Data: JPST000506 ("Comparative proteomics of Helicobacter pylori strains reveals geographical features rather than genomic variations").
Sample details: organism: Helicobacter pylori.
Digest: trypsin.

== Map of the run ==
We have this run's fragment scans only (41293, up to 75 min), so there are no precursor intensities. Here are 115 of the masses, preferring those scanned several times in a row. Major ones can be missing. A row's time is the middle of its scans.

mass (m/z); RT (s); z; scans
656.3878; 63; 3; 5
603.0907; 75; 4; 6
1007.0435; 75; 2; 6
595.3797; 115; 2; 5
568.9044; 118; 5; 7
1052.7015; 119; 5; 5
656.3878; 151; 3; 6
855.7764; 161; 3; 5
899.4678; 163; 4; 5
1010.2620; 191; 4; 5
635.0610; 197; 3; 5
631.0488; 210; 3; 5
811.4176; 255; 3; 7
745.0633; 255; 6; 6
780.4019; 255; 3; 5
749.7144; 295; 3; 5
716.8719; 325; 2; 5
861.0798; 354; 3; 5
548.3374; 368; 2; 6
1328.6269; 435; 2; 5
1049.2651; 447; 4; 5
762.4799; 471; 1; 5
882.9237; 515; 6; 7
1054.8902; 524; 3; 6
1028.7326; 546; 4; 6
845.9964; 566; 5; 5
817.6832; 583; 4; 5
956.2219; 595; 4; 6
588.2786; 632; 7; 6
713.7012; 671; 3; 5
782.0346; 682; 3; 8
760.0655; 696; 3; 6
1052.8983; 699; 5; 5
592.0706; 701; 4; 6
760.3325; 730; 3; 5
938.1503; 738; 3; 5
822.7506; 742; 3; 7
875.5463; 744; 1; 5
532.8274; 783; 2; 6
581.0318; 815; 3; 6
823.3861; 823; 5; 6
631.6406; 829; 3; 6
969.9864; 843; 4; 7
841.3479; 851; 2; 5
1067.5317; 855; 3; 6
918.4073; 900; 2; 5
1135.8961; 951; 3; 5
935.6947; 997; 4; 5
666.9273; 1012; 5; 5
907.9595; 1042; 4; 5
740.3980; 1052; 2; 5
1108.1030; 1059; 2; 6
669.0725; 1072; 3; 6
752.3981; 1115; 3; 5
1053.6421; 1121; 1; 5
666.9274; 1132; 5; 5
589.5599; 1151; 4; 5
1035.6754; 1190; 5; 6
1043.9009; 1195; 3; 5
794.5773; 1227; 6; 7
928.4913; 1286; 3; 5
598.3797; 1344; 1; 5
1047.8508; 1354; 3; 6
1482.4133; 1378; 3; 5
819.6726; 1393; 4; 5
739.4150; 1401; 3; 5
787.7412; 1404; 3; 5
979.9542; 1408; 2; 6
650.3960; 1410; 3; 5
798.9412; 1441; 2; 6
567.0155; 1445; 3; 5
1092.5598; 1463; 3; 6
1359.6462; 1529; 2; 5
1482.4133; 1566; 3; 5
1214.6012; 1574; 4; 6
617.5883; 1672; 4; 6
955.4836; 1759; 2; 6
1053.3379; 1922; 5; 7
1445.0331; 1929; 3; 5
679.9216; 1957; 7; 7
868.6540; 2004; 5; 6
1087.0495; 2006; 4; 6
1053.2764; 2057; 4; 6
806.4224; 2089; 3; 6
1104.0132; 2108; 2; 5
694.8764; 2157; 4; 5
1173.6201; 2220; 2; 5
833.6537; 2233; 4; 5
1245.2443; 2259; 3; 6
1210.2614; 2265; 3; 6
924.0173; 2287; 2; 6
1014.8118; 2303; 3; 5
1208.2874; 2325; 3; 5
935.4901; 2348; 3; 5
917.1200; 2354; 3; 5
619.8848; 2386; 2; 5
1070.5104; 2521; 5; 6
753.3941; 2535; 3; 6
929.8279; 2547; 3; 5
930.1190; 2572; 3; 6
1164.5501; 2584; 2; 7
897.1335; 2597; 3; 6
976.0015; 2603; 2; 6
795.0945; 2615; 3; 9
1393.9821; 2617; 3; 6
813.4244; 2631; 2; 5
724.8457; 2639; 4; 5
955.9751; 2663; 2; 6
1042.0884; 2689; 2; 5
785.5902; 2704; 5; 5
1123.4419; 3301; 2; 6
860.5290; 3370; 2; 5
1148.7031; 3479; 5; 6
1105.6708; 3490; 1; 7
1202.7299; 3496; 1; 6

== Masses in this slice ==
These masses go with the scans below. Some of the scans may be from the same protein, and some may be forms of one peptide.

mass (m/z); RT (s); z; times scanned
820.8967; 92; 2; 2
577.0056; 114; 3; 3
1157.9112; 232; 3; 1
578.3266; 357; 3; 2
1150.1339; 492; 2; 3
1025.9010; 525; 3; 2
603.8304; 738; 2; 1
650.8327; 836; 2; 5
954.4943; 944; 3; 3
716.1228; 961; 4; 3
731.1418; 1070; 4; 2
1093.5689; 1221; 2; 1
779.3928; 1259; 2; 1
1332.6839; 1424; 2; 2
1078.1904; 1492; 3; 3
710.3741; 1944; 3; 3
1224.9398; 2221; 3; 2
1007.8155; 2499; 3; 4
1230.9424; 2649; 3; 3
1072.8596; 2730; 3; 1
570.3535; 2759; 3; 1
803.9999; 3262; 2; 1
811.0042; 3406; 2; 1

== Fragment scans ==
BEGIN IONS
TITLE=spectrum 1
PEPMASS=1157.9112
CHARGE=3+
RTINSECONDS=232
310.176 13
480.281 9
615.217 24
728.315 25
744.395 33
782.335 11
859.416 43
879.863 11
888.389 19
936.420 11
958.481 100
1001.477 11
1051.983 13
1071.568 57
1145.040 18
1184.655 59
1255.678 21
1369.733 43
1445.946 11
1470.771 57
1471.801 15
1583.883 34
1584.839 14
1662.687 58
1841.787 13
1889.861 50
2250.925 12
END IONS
Likeliest peptide: EGM(ox)SQSNNPSKEELDLIITNALIVDYTGIYK, fairly confident
Peak annotations:
310.18 y2
480.28 y4
744.40 y6
859.42 y7
888.39 b16^2
936.42 b17-NH3^2
958.48 y8
1001.48 b18^2
1051.98 b19^2
1071.57 y9
1184.66 y10
1255.68 y11
1369.73 y12
1470.77 y13
1583.88 y14
1662.69 b15

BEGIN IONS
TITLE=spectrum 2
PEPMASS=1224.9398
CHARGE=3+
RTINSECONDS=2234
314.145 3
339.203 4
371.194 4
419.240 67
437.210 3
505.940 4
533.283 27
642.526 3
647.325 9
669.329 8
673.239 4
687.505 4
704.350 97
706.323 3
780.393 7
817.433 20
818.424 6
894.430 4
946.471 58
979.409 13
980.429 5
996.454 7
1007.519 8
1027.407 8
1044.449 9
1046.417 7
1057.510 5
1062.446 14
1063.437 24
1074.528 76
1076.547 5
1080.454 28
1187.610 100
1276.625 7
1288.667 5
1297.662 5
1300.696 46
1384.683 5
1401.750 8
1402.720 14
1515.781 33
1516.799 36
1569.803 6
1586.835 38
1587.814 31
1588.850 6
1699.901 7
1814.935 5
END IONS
Likeliest peptide: TSTADFNNQTPQINQAQNLANTLIQELGNNPFR, fairly confident
Peak annotations:
314.15 int(NQA)
339.20 int(PQI)
371.19 int(IQE)
419.24 y3
533.28 y4
647.33 y5
704.35 y6
817.43 y7
818.42 y7+i
946.47 y8
979.41 b9
980.43 b9+i
1057.51 y9-NH3
1062.45 b10-H2O
1063.44 b10-NH3
1074.53 y9
1080.45 b10
1187.61 y10
1288.67 y23-NH3^2
1300.70 y11
1401.75 y12
1402.72 y25-H2O^2
1515.78 y13
1516.80 y13+i
1569.80 y14-NH3
1586.84 y14
1587.81 y14+i
1699.90 y15

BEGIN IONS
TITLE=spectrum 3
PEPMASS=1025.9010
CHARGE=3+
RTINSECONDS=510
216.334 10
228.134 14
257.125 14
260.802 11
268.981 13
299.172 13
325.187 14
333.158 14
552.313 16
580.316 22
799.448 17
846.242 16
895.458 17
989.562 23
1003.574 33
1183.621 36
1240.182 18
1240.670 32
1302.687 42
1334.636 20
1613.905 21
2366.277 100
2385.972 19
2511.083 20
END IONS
Likeliest peptide: ANALNLIGFNFPFIIKPSN(deam)AGSSLGVSVVK, tentative
Peak annotations:
228.13 int(LN)
257.13 b3
299.17 int(NAL)
580.32 b6-NH3
1003.57 y11
1183.62 y23^2
1240.18 y24^2
1240.67 y24^2+i
1302.69 y14
2366.28 y23

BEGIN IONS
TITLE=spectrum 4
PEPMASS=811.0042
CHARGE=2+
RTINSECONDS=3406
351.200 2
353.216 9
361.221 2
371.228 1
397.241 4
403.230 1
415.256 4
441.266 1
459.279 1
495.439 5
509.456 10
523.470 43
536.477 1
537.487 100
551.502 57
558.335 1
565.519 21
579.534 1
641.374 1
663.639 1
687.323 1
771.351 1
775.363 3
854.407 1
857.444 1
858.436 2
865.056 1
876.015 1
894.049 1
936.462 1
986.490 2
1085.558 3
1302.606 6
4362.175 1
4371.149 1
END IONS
Likeliest peptide: no peptide assigned

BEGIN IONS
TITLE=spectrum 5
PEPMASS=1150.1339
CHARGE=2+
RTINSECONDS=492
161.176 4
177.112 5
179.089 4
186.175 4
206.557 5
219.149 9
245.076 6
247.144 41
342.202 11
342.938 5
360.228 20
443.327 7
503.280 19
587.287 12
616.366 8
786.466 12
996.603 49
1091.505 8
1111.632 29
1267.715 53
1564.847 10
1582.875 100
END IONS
Likeliest peptide: FVLLDEPFAGVDPIAVIDIQK, fairly confident
Peak annotations:
219.15 a2
245.08 int(DE)
247.14 b2
342.20 int(LLD)
360.23 b3
503.28 y4
587.29 int(PFAGVD)
616.37 y5
786.47 y7
996.60 y9
1111.63 y10
1267.72 y12
1564.85 y15-H2O
1582.88 y15

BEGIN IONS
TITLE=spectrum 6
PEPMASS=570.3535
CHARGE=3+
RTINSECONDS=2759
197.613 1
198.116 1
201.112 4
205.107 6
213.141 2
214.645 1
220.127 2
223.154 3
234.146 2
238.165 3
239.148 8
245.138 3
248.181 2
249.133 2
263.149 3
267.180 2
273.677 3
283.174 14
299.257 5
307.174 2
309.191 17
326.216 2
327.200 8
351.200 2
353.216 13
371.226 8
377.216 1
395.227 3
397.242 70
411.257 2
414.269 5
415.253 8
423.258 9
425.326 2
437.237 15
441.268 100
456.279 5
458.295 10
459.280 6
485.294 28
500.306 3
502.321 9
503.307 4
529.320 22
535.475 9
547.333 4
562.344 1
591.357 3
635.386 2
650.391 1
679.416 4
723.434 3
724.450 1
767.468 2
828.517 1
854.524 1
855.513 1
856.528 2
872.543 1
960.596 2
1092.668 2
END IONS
Likeliest peptide: unknown

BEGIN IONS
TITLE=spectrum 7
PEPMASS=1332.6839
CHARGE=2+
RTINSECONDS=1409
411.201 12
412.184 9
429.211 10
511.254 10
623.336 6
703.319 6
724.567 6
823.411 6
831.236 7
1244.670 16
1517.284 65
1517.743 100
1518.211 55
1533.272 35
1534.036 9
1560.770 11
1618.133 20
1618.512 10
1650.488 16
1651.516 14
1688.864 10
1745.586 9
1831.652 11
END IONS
Likeliest peptide: not identified

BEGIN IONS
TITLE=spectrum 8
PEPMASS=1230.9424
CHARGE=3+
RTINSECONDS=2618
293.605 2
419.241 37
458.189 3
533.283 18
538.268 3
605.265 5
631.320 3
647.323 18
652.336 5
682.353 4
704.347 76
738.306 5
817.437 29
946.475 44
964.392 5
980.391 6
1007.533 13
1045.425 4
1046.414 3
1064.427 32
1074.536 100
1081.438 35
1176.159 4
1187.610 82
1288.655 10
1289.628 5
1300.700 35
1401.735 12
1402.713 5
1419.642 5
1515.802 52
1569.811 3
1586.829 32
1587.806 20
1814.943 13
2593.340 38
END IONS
Likeliest peptide: no peptide assigned

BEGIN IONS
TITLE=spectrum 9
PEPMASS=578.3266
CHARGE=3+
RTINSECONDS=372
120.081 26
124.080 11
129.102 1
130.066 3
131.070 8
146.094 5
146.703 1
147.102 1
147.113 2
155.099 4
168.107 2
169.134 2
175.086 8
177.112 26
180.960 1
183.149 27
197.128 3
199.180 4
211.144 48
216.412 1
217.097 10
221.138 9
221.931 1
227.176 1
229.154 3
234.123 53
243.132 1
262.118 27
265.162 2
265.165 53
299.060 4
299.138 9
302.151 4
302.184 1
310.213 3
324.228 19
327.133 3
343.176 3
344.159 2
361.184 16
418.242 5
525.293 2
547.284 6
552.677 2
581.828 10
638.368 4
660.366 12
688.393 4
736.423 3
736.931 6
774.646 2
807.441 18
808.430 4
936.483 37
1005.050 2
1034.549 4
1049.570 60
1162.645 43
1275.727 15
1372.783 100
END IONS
Likeliest peptide: NFVPLILEFLERDK, confident
Peak annotations:
120.08 imm. F
129.10 y1-H2O
147.11 y1
169.13 int(VP-CO)
183.15 int(PL-CO)
197.13 int(VP)
199.18 int(LI-CO)
211.14 int(PL)
227.18 int(LI)
234.12 a2
243.13 int(LE)
262.12 b2
310.21 int(VPL)
324.23 int(PLI)
343.18 b3-H2O
344.16 b3-NH3
361.18 b3
418.24 y3
525.29 y8^2
547.28 y4
581.83 y9^2
638.37 y10^2
660.37 y5
736.42 b12^2
807.44 y6
808.43 y6+i
936.48 y7
1049.57 y8
1162.65 y9
1275.73 y10
1372.78 y11

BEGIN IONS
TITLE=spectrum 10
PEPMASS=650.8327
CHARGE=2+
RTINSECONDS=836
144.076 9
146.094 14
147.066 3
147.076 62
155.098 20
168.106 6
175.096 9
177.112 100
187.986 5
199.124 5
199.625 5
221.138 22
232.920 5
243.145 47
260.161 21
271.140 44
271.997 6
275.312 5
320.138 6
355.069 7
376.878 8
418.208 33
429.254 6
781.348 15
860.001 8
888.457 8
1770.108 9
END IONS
Likeliest peptide: (cam)-NVFFTDFIIQ, leaning
Peak annotations:
144.08 a1
147.08 y1
243.15 a2
260.16 y2
271.14 b2
418.21 b3
781.35 b6

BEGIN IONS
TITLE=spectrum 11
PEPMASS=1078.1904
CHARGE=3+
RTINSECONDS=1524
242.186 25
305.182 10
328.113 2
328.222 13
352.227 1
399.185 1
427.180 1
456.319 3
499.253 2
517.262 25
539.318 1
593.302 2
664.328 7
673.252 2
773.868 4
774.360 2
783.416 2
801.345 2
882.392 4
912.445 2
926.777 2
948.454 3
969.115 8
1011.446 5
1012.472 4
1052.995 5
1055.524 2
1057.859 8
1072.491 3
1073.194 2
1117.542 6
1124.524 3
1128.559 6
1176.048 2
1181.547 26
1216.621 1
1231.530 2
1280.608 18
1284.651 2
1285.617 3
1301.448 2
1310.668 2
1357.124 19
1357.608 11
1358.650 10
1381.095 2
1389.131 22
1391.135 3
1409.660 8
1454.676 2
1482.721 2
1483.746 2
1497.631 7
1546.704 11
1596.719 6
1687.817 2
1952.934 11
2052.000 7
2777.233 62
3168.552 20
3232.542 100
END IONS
Likeliest peptide: TLLKPDDVMDGVASMIHEVGIEAM(ox)FPDGTK, confident
Peak annotations:
242.19 int(LK)
305.18 y3
328.11 int(PDD)
328.22 b3
427.18 int(PDDV)
456.32 b4
499.25 y5-H2O
517.26 y5
593.30 b11^2
664.33 y6
673.25 int(PDDVMD)
773.87 y14^2
774.36 y14^2+i
783.42 b7
882.39 y8
912.45 b17^2
969.12 y27^3
1011.45 y9
1053.00 y20^2
1072.49 prec-NH3^3
1117.54 y11-CH4SO
1124.52 y10
1128.56 b10
1181.55 y11
1216.62 y12-CH4SO
1280.61 y12
1284.65 b12
1357.12 y26-CH4SO^2
1357.61 y26-CH4SO^2+i
1358.65 b25^2
1389.13 y26^2
1409.66 y13
1482.72 y14-CH4SO
1483.75 y14-CH4SO+i
1546.70 y14
1952.93 b18
2052.00 b19
2777.23 y26
3232.54 prec

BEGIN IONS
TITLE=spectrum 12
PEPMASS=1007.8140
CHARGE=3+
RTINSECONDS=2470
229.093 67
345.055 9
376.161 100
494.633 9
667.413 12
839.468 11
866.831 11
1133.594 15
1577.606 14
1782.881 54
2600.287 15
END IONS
Likeliest peptide: NNFIGGGVFNDPFFQQFFGDLGDMIPK, tentative
Peak annotations:
229.09 b2
376.16 b3
1782.88 b16

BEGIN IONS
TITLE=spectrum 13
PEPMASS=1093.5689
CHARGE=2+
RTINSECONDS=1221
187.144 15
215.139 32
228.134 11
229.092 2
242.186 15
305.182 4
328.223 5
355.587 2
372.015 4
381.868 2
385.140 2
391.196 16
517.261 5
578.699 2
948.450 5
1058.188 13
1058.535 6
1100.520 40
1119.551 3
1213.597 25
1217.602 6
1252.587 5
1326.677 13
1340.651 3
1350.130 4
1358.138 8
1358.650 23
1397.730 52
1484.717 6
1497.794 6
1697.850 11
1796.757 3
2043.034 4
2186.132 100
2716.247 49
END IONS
Likeliest peptide: LNYVEAVALISAH(cam)IMEEAR, doubtful; alternatively LNYVEAVALISAHIM(cam)EEAR, doubtful; alternatively LNYVEAVALISAHIME(cam)EAR, doubtful; alternatively LNYVEAVALISAHIMEE(cam)AR, doubtful
Peak annotations under the best match:
228.13 b2
391.20 b3
1100.52 y9
1213.60 y10
1326.68 y11
1397.73 y12
2186.13 prec

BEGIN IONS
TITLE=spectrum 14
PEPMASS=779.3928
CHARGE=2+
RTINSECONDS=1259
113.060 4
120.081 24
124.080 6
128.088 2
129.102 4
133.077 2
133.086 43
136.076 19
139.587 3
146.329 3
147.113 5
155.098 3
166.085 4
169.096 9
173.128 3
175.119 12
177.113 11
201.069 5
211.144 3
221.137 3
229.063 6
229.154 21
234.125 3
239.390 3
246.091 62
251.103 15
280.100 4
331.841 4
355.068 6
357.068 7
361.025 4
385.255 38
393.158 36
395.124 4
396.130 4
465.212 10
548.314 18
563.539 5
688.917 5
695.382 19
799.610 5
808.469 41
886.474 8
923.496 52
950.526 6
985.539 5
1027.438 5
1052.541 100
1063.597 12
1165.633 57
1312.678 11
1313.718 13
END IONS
Likeliest peptide: MNFLEDLFYPLR, confident
Peak annotations:
120.08 imm. F
136.08 imm. Y
175.12 y1
211.14 int(PL)
229.06 b2-NH3
246.09 b2
385.26 y3
393.16 b3
548.31 y4
695.38 y5
808.47 y6
923.50 y7
1052.54 y8
1165.63 y9
1312.68 y10

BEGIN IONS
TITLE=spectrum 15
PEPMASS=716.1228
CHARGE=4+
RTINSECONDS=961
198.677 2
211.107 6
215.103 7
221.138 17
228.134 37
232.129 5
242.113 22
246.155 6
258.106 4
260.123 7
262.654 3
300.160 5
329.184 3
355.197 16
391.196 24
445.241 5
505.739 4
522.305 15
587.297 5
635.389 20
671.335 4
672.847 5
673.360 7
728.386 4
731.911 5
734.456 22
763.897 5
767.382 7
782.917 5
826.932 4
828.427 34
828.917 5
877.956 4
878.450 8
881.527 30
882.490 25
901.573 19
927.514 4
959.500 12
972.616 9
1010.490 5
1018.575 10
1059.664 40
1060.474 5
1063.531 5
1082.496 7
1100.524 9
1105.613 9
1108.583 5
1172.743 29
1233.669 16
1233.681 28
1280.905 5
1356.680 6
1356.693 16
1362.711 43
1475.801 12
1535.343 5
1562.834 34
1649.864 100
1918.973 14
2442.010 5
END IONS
Likeliest peptide: EDLKPMAWGAISSLEGASHFVIYLAR, tentative; alternatively EDLKPMAWGALSSLEGASHFVIYLAR, tentative
Peak annotations under the best match:
246.16 y2
258.11 int(EGA)
300.16 int(LEG)
329.18 int(GAIS)
505.74 b9-H2O^2
522.31 y4
635.39 y5
672.85 y12-H2O^2
673.36 y12-H2O^2+i
734.46 y6
767.38 b7-H2O
881.53 y7
1010.49 b9-H2O
1018.58 y8
1082.50 b10-NH3
1105.61 y9
1233.67 y11
1362.71 y12
1475.80 y13
1562.83 y14
1649.86 y15

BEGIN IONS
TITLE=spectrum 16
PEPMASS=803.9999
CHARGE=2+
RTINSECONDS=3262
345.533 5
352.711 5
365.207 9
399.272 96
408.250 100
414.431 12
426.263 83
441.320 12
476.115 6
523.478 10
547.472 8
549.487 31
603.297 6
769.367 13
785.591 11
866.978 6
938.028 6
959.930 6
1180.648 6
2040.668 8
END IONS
Likeliest peptide: unknown

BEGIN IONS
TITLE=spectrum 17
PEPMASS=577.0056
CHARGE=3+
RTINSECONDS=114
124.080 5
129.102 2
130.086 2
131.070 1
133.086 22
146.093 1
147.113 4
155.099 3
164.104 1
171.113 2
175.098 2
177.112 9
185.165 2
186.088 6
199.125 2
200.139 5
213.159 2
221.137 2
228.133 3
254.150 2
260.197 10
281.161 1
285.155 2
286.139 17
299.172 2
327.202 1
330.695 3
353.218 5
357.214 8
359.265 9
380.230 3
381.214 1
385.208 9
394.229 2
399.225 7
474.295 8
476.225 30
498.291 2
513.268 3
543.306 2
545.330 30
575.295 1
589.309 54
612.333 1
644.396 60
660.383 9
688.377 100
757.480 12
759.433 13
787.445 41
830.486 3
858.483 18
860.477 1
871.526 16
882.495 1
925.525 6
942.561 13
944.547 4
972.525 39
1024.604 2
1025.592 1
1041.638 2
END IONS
Likeliest peptide: GRFDIVVANIVADVIK, fairly confident
Peak annotations:
129.10 y1-H2O
130.09 y1-NH3
147.11 y1
171.11 int(VA)
185.17 int(IV-CO)
186.09 int(AN)
200.14 int(NI-CO)
213.16 int(IV)
228.13 int(NI)
260.20 y2
285.16 int(VAN)
286.14 int(VAD)
299.17 int(ANI)
327.20 int(NIV)
359.27 y3
385.21 int(VADV)
394.23 b7^2
399.23 int(IVAD)
474.30 y4
476.23 b4
543.31 b10^2
545.33 y5
589.31 b5
644.40 y6
660.38 a6
688.38 b6
757.48 y7
787.45 b7
830.49 a8
858.48 b8
871.53 y8
942.56 y9
972.53 b9
1024.60 y10-NH3
1025.59 y10-NH3+i
1041.64 y10

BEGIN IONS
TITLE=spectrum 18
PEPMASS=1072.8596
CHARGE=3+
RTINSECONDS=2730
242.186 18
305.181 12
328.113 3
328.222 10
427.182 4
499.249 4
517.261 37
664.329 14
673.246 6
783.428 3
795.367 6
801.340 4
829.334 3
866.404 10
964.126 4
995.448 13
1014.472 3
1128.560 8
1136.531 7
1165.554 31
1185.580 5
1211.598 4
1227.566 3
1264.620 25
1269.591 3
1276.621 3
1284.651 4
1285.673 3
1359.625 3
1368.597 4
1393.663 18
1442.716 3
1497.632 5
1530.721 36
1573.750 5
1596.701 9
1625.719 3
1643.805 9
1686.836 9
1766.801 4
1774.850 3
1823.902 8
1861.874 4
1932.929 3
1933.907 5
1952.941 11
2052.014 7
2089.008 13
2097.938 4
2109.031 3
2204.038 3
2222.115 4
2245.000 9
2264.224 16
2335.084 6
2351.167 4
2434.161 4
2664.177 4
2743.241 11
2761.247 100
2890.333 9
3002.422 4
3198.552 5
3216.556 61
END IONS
Relative to scan 11, the neutral mass is about 15.99 Da lighter. The peaks in common include scan 11's b7, b10, b12, b18, b19, y3, y5 and y6. Moved by the same mass: that scan's y8 to 866.40, y9 to 995.45, y11 to 1165.55, y12 to 1264.62, y13 to 1393.66.
Likeliest peptide: TLLKPDDVMDGVASMIHEVGIEAMFPDGTK, confident
Peak annotations:
242.19 int(LK)
305.18 y3
328.11 int(PDD)
328.22 b3
427.18 int(PDDV)
499.25 y5-H2O
517.26 y5
664.33 y6
673.25 int(PDDVMD)
783.43 b7
795.37 y7
866.40 y8
995.45 y9
1128.56 b10
1165.55 y11
1185.58 b11
1211.60 b23^2
1264.62 y12
1284.65 b12
1285.67 b12+i
1393.66 y13
1442.72 b14
1530.72 y14
1573.75 b15
1643.81 y15
1686.84 b16
1774.85 y16
1823.90 b17
1861.87 y17
1932.93 y18
1933.91 y18+i
1952.94 b18
2052.01 b19
2089.01 y20
2109.03 b20
2204.04 y21
2222.12 b21
2335.08 y22
2351.17 b22
2434.16 y23
2664.18 y25
2743.24 y26-H2O
2761.25 y26
3002.42 y28
3216.56 prec

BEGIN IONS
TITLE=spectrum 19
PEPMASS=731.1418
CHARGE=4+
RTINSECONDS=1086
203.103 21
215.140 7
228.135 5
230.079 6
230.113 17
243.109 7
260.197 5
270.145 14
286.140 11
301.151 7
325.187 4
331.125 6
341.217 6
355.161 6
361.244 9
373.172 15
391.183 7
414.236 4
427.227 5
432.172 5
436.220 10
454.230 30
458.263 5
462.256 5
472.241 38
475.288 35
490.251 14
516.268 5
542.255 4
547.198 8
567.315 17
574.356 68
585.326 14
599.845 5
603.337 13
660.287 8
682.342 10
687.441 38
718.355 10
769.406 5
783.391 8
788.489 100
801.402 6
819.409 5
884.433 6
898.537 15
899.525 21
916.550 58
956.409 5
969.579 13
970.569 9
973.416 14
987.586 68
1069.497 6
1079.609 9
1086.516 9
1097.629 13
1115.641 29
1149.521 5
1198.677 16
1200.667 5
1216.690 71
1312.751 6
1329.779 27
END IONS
Likeliest peptide: TTTSVIDTTNDAQNLLTQAQTIINTLK as its M+3 isotope, fairly confident
Peak annotations:
203.10 b2
260.20 y2
286.14 b3-H2O
301.15 int(TQA)
331.13 int(TND)
341.22 int(NLL)
361.24 y3
373.17 b4-H2O
391.18 b4
414.24 int(LTQA)
427.23 int(AQNL)
432.17 int(DTTN)
458.26 y4-NH3
462.26 a5
472.24 b5-H2O
475.29 y4
490.25 b5
585.33 b6-H2O
603.34 b6
718.36 b7
801.40 b8-H2O
819.41 b8
1149.52 b11

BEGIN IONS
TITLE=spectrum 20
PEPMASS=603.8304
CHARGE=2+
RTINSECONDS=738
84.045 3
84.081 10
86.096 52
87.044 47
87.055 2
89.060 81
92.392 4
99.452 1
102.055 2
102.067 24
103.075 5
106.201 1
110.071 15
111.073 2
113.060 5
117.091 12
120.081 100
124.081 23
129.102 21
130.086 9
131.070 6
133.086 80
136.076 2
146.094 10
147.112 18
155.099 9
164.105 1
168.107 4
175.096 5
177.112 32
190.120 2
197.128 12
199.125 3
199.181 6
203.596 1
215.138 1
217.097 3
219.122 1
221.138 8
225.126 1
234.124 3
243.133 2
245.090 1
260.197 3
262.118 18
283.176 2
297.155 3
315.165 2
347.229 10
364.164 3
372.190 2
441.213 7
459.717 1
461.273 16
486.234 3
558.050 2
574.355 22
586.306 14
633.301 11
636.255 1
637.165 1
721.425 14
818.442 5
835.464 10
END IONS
Likeliest peptide: (pyro)-QLFNFLNSIK, confident
Peak annotations:
84.05 a1
84.08 imm. K-NH3
86.10 imm. L/I
87.06 imm. N
120.08 imm. F
129.10 y1-H2O
130.09 y1-NH3
147.11 y1
197.13 a2
225.13 b2
260.20 y2
297.16 int(LNS-H2O)
315.17 int(LNS)
347.23 y3
372.19 b3
461.27 y4
486.23 b4
574.36 y5
633.30 b5
721.43 y6
818.44 y7-NH3
835.46 y7

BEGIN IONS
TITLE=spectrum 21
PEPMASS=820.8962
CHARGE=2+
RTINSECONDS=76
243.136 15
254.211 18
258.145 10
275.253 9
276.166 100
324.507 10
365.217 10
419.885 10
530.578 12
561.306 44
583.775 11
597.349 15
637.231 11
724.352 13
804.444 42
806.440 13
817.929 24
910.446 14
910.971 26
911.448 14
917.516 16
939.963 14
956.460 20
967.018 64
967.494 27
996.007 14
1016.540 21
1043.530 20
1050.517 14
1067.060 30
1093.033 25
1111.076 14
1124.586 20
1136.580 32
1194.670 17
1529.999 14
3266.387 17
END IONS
Likeliest peptide: not identified

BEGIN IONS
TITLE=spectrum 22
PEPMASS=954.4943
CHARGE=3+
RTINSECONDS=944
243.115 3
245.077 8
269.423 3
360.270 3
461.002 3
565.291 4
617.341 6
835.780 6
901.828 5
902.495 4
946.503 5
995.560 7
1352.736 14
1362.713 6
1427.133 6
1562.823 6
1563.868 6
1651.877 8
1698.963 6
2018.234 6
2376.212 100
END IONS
Likeliest peptide: EDLKPMAWGAISSLEGASHFVIYLAR, doubtful; alternatively EDLKPMAWGALSSLEGASHFVIYLAR, doubtful
Peak annotations under the best match:
245.08 b2
565.29 b5-H2O
617.34 y11^2
1362.71 y12
1562.82 y14
2376.21 y22

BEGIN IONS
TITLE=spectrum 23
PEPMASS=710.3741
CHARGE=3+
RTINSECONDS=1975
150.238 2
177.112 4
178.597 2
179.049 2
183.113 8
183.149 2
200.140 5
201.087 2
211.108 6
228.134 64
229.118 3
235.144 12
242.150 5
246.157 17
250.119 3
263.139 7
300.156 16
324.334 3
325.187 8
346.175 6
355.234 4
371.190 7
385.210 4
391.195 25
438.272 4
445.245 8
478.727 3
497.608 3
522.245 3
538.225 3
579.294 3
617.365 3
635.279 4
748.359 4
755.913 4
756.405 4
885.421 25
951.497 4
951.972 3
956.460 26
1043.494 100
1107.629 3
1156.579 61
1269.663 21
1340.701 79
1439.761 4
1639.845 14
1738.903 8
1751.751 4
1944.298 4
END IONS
Likeliest peptide: LNYVEAVALISAHIMEEAR, confident
Peak annotations:
200.14 a2
201.09 int(EA)
211.11 b2-NH3
228.13 b2
229.12 int(VE)
235.14 int(YV-CO)
242.15 int(AVA)
246.16 y2
263.14 int(YV)
300.16 int(VEA)
355.23 int(AVAL)
371.19 int(EAVA)
391.20 b3
478.73 y8^2
522.25 y9^2
635.28 y5
748.36 y6
755.91 y14^2
756.41 y14^2+i
885.42 y7
951.50 y17^2
956.46 y8
1043.49 y9
1156.58 y10
1269.66 y11
1340.70 y12
1439.76 y13
1639.85 y15
1738.90 y16

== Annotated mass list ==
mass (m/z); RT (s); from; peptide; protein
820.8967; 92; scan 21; unassigned; -
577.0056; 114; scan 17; GRFDIVVANIVADVIK; prmA
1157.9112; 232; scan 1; EGM(ox)SQSNNPSKEELDLIITNALIVDYTGIYK; ureB
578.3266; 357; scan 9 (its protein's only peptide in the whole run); NFVPLILEFLERDK; ORF6 (Q6PRF1) (rests on one peptide)
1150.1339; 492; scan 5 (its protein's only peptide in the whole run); FVLLDEPFAGVDPIAVIDIQK; ABC transporter (A0A1A9HF88) (rests on one peptide)
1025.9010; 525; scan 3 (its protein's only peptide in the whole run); ANALNLIGFNFPFIIKPSN(deam)AGSSLGVSVVK (uncertain); a variant or close relative of ddl, if the peptide is right (rests on one peptide)
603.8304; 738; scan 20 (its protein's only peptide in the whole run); (pyro)-QLFNFLNSIK; Type II toxin-antitoxin system antitoxin (A0A377IR54) (rests on one peptide)
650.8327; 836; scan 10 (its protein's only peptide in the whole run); (cam)-NVFFTDFIIQ (uncertain); fliL, if the peptide is right (rests on one peptide)
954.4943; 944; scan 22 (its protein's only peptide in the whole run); EDLKPMAWGAISSLEGASHFVIYLAR (only a guess); frxA, if the peptide is right (rests on one peptide)
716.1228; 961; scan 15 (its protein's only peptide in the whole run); EDLKPMAWGAISSLEGASHFVIYLAR (I or L uncertain); frxA (rests on one peptide)
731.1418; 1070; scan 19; TTTSVIDTTNDAQNLLTQAQTIINTLK as its M+3 isotope; a variant or close relative of hopQ
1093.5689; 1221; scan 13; LNYVEAVALISAH(cam)IMEEAR (only a guess); ureA, if the peptide is right
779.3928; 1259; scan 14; MNFLEDLFYPLR; coaBC
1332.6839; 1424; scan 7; unassigned; -
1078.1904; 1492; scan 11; TLLKPDDVMDGVASMIHEVGIEAM(ox)FPDGTK; ureA
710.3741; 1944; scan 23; LNYVEAVALISAHIMEEAR; ureA
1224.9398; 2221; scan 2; TSTADFNNQTPQINQAQNLANTLIQELGNNPFR; a variant or close relative of hopQ
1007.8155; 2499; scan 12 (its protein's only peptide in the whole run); NNFIGGGVFNDPFFQQFFGDLGDMIPK (uncertain); a variant or close relative of Do family serine endopeptidase (A0AAP9ADB9), if the peptide is right (rests on one peptide)
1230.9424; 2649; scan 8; unassigned; -
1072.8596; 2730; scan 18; TLLKPDDVMDGVASMIHEVGIEAMFPDGTK; ureA
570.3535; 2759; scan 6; unassigned; -
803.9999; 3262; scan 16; unassigned; -
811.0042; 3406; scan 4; unassigned; -

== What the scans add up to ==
- Scans 2 and 19: 2 peptides of HopQ (hopQ, Q3KRW4) or of its close relatives.
- Scans 11, 18 and 23: 2 peptides of Urease subunit alpha (ureA, Q9ZMZ4). These scans cover residues 30-48 and 63-92 of its 238 residues. Scan 13 may belong here too.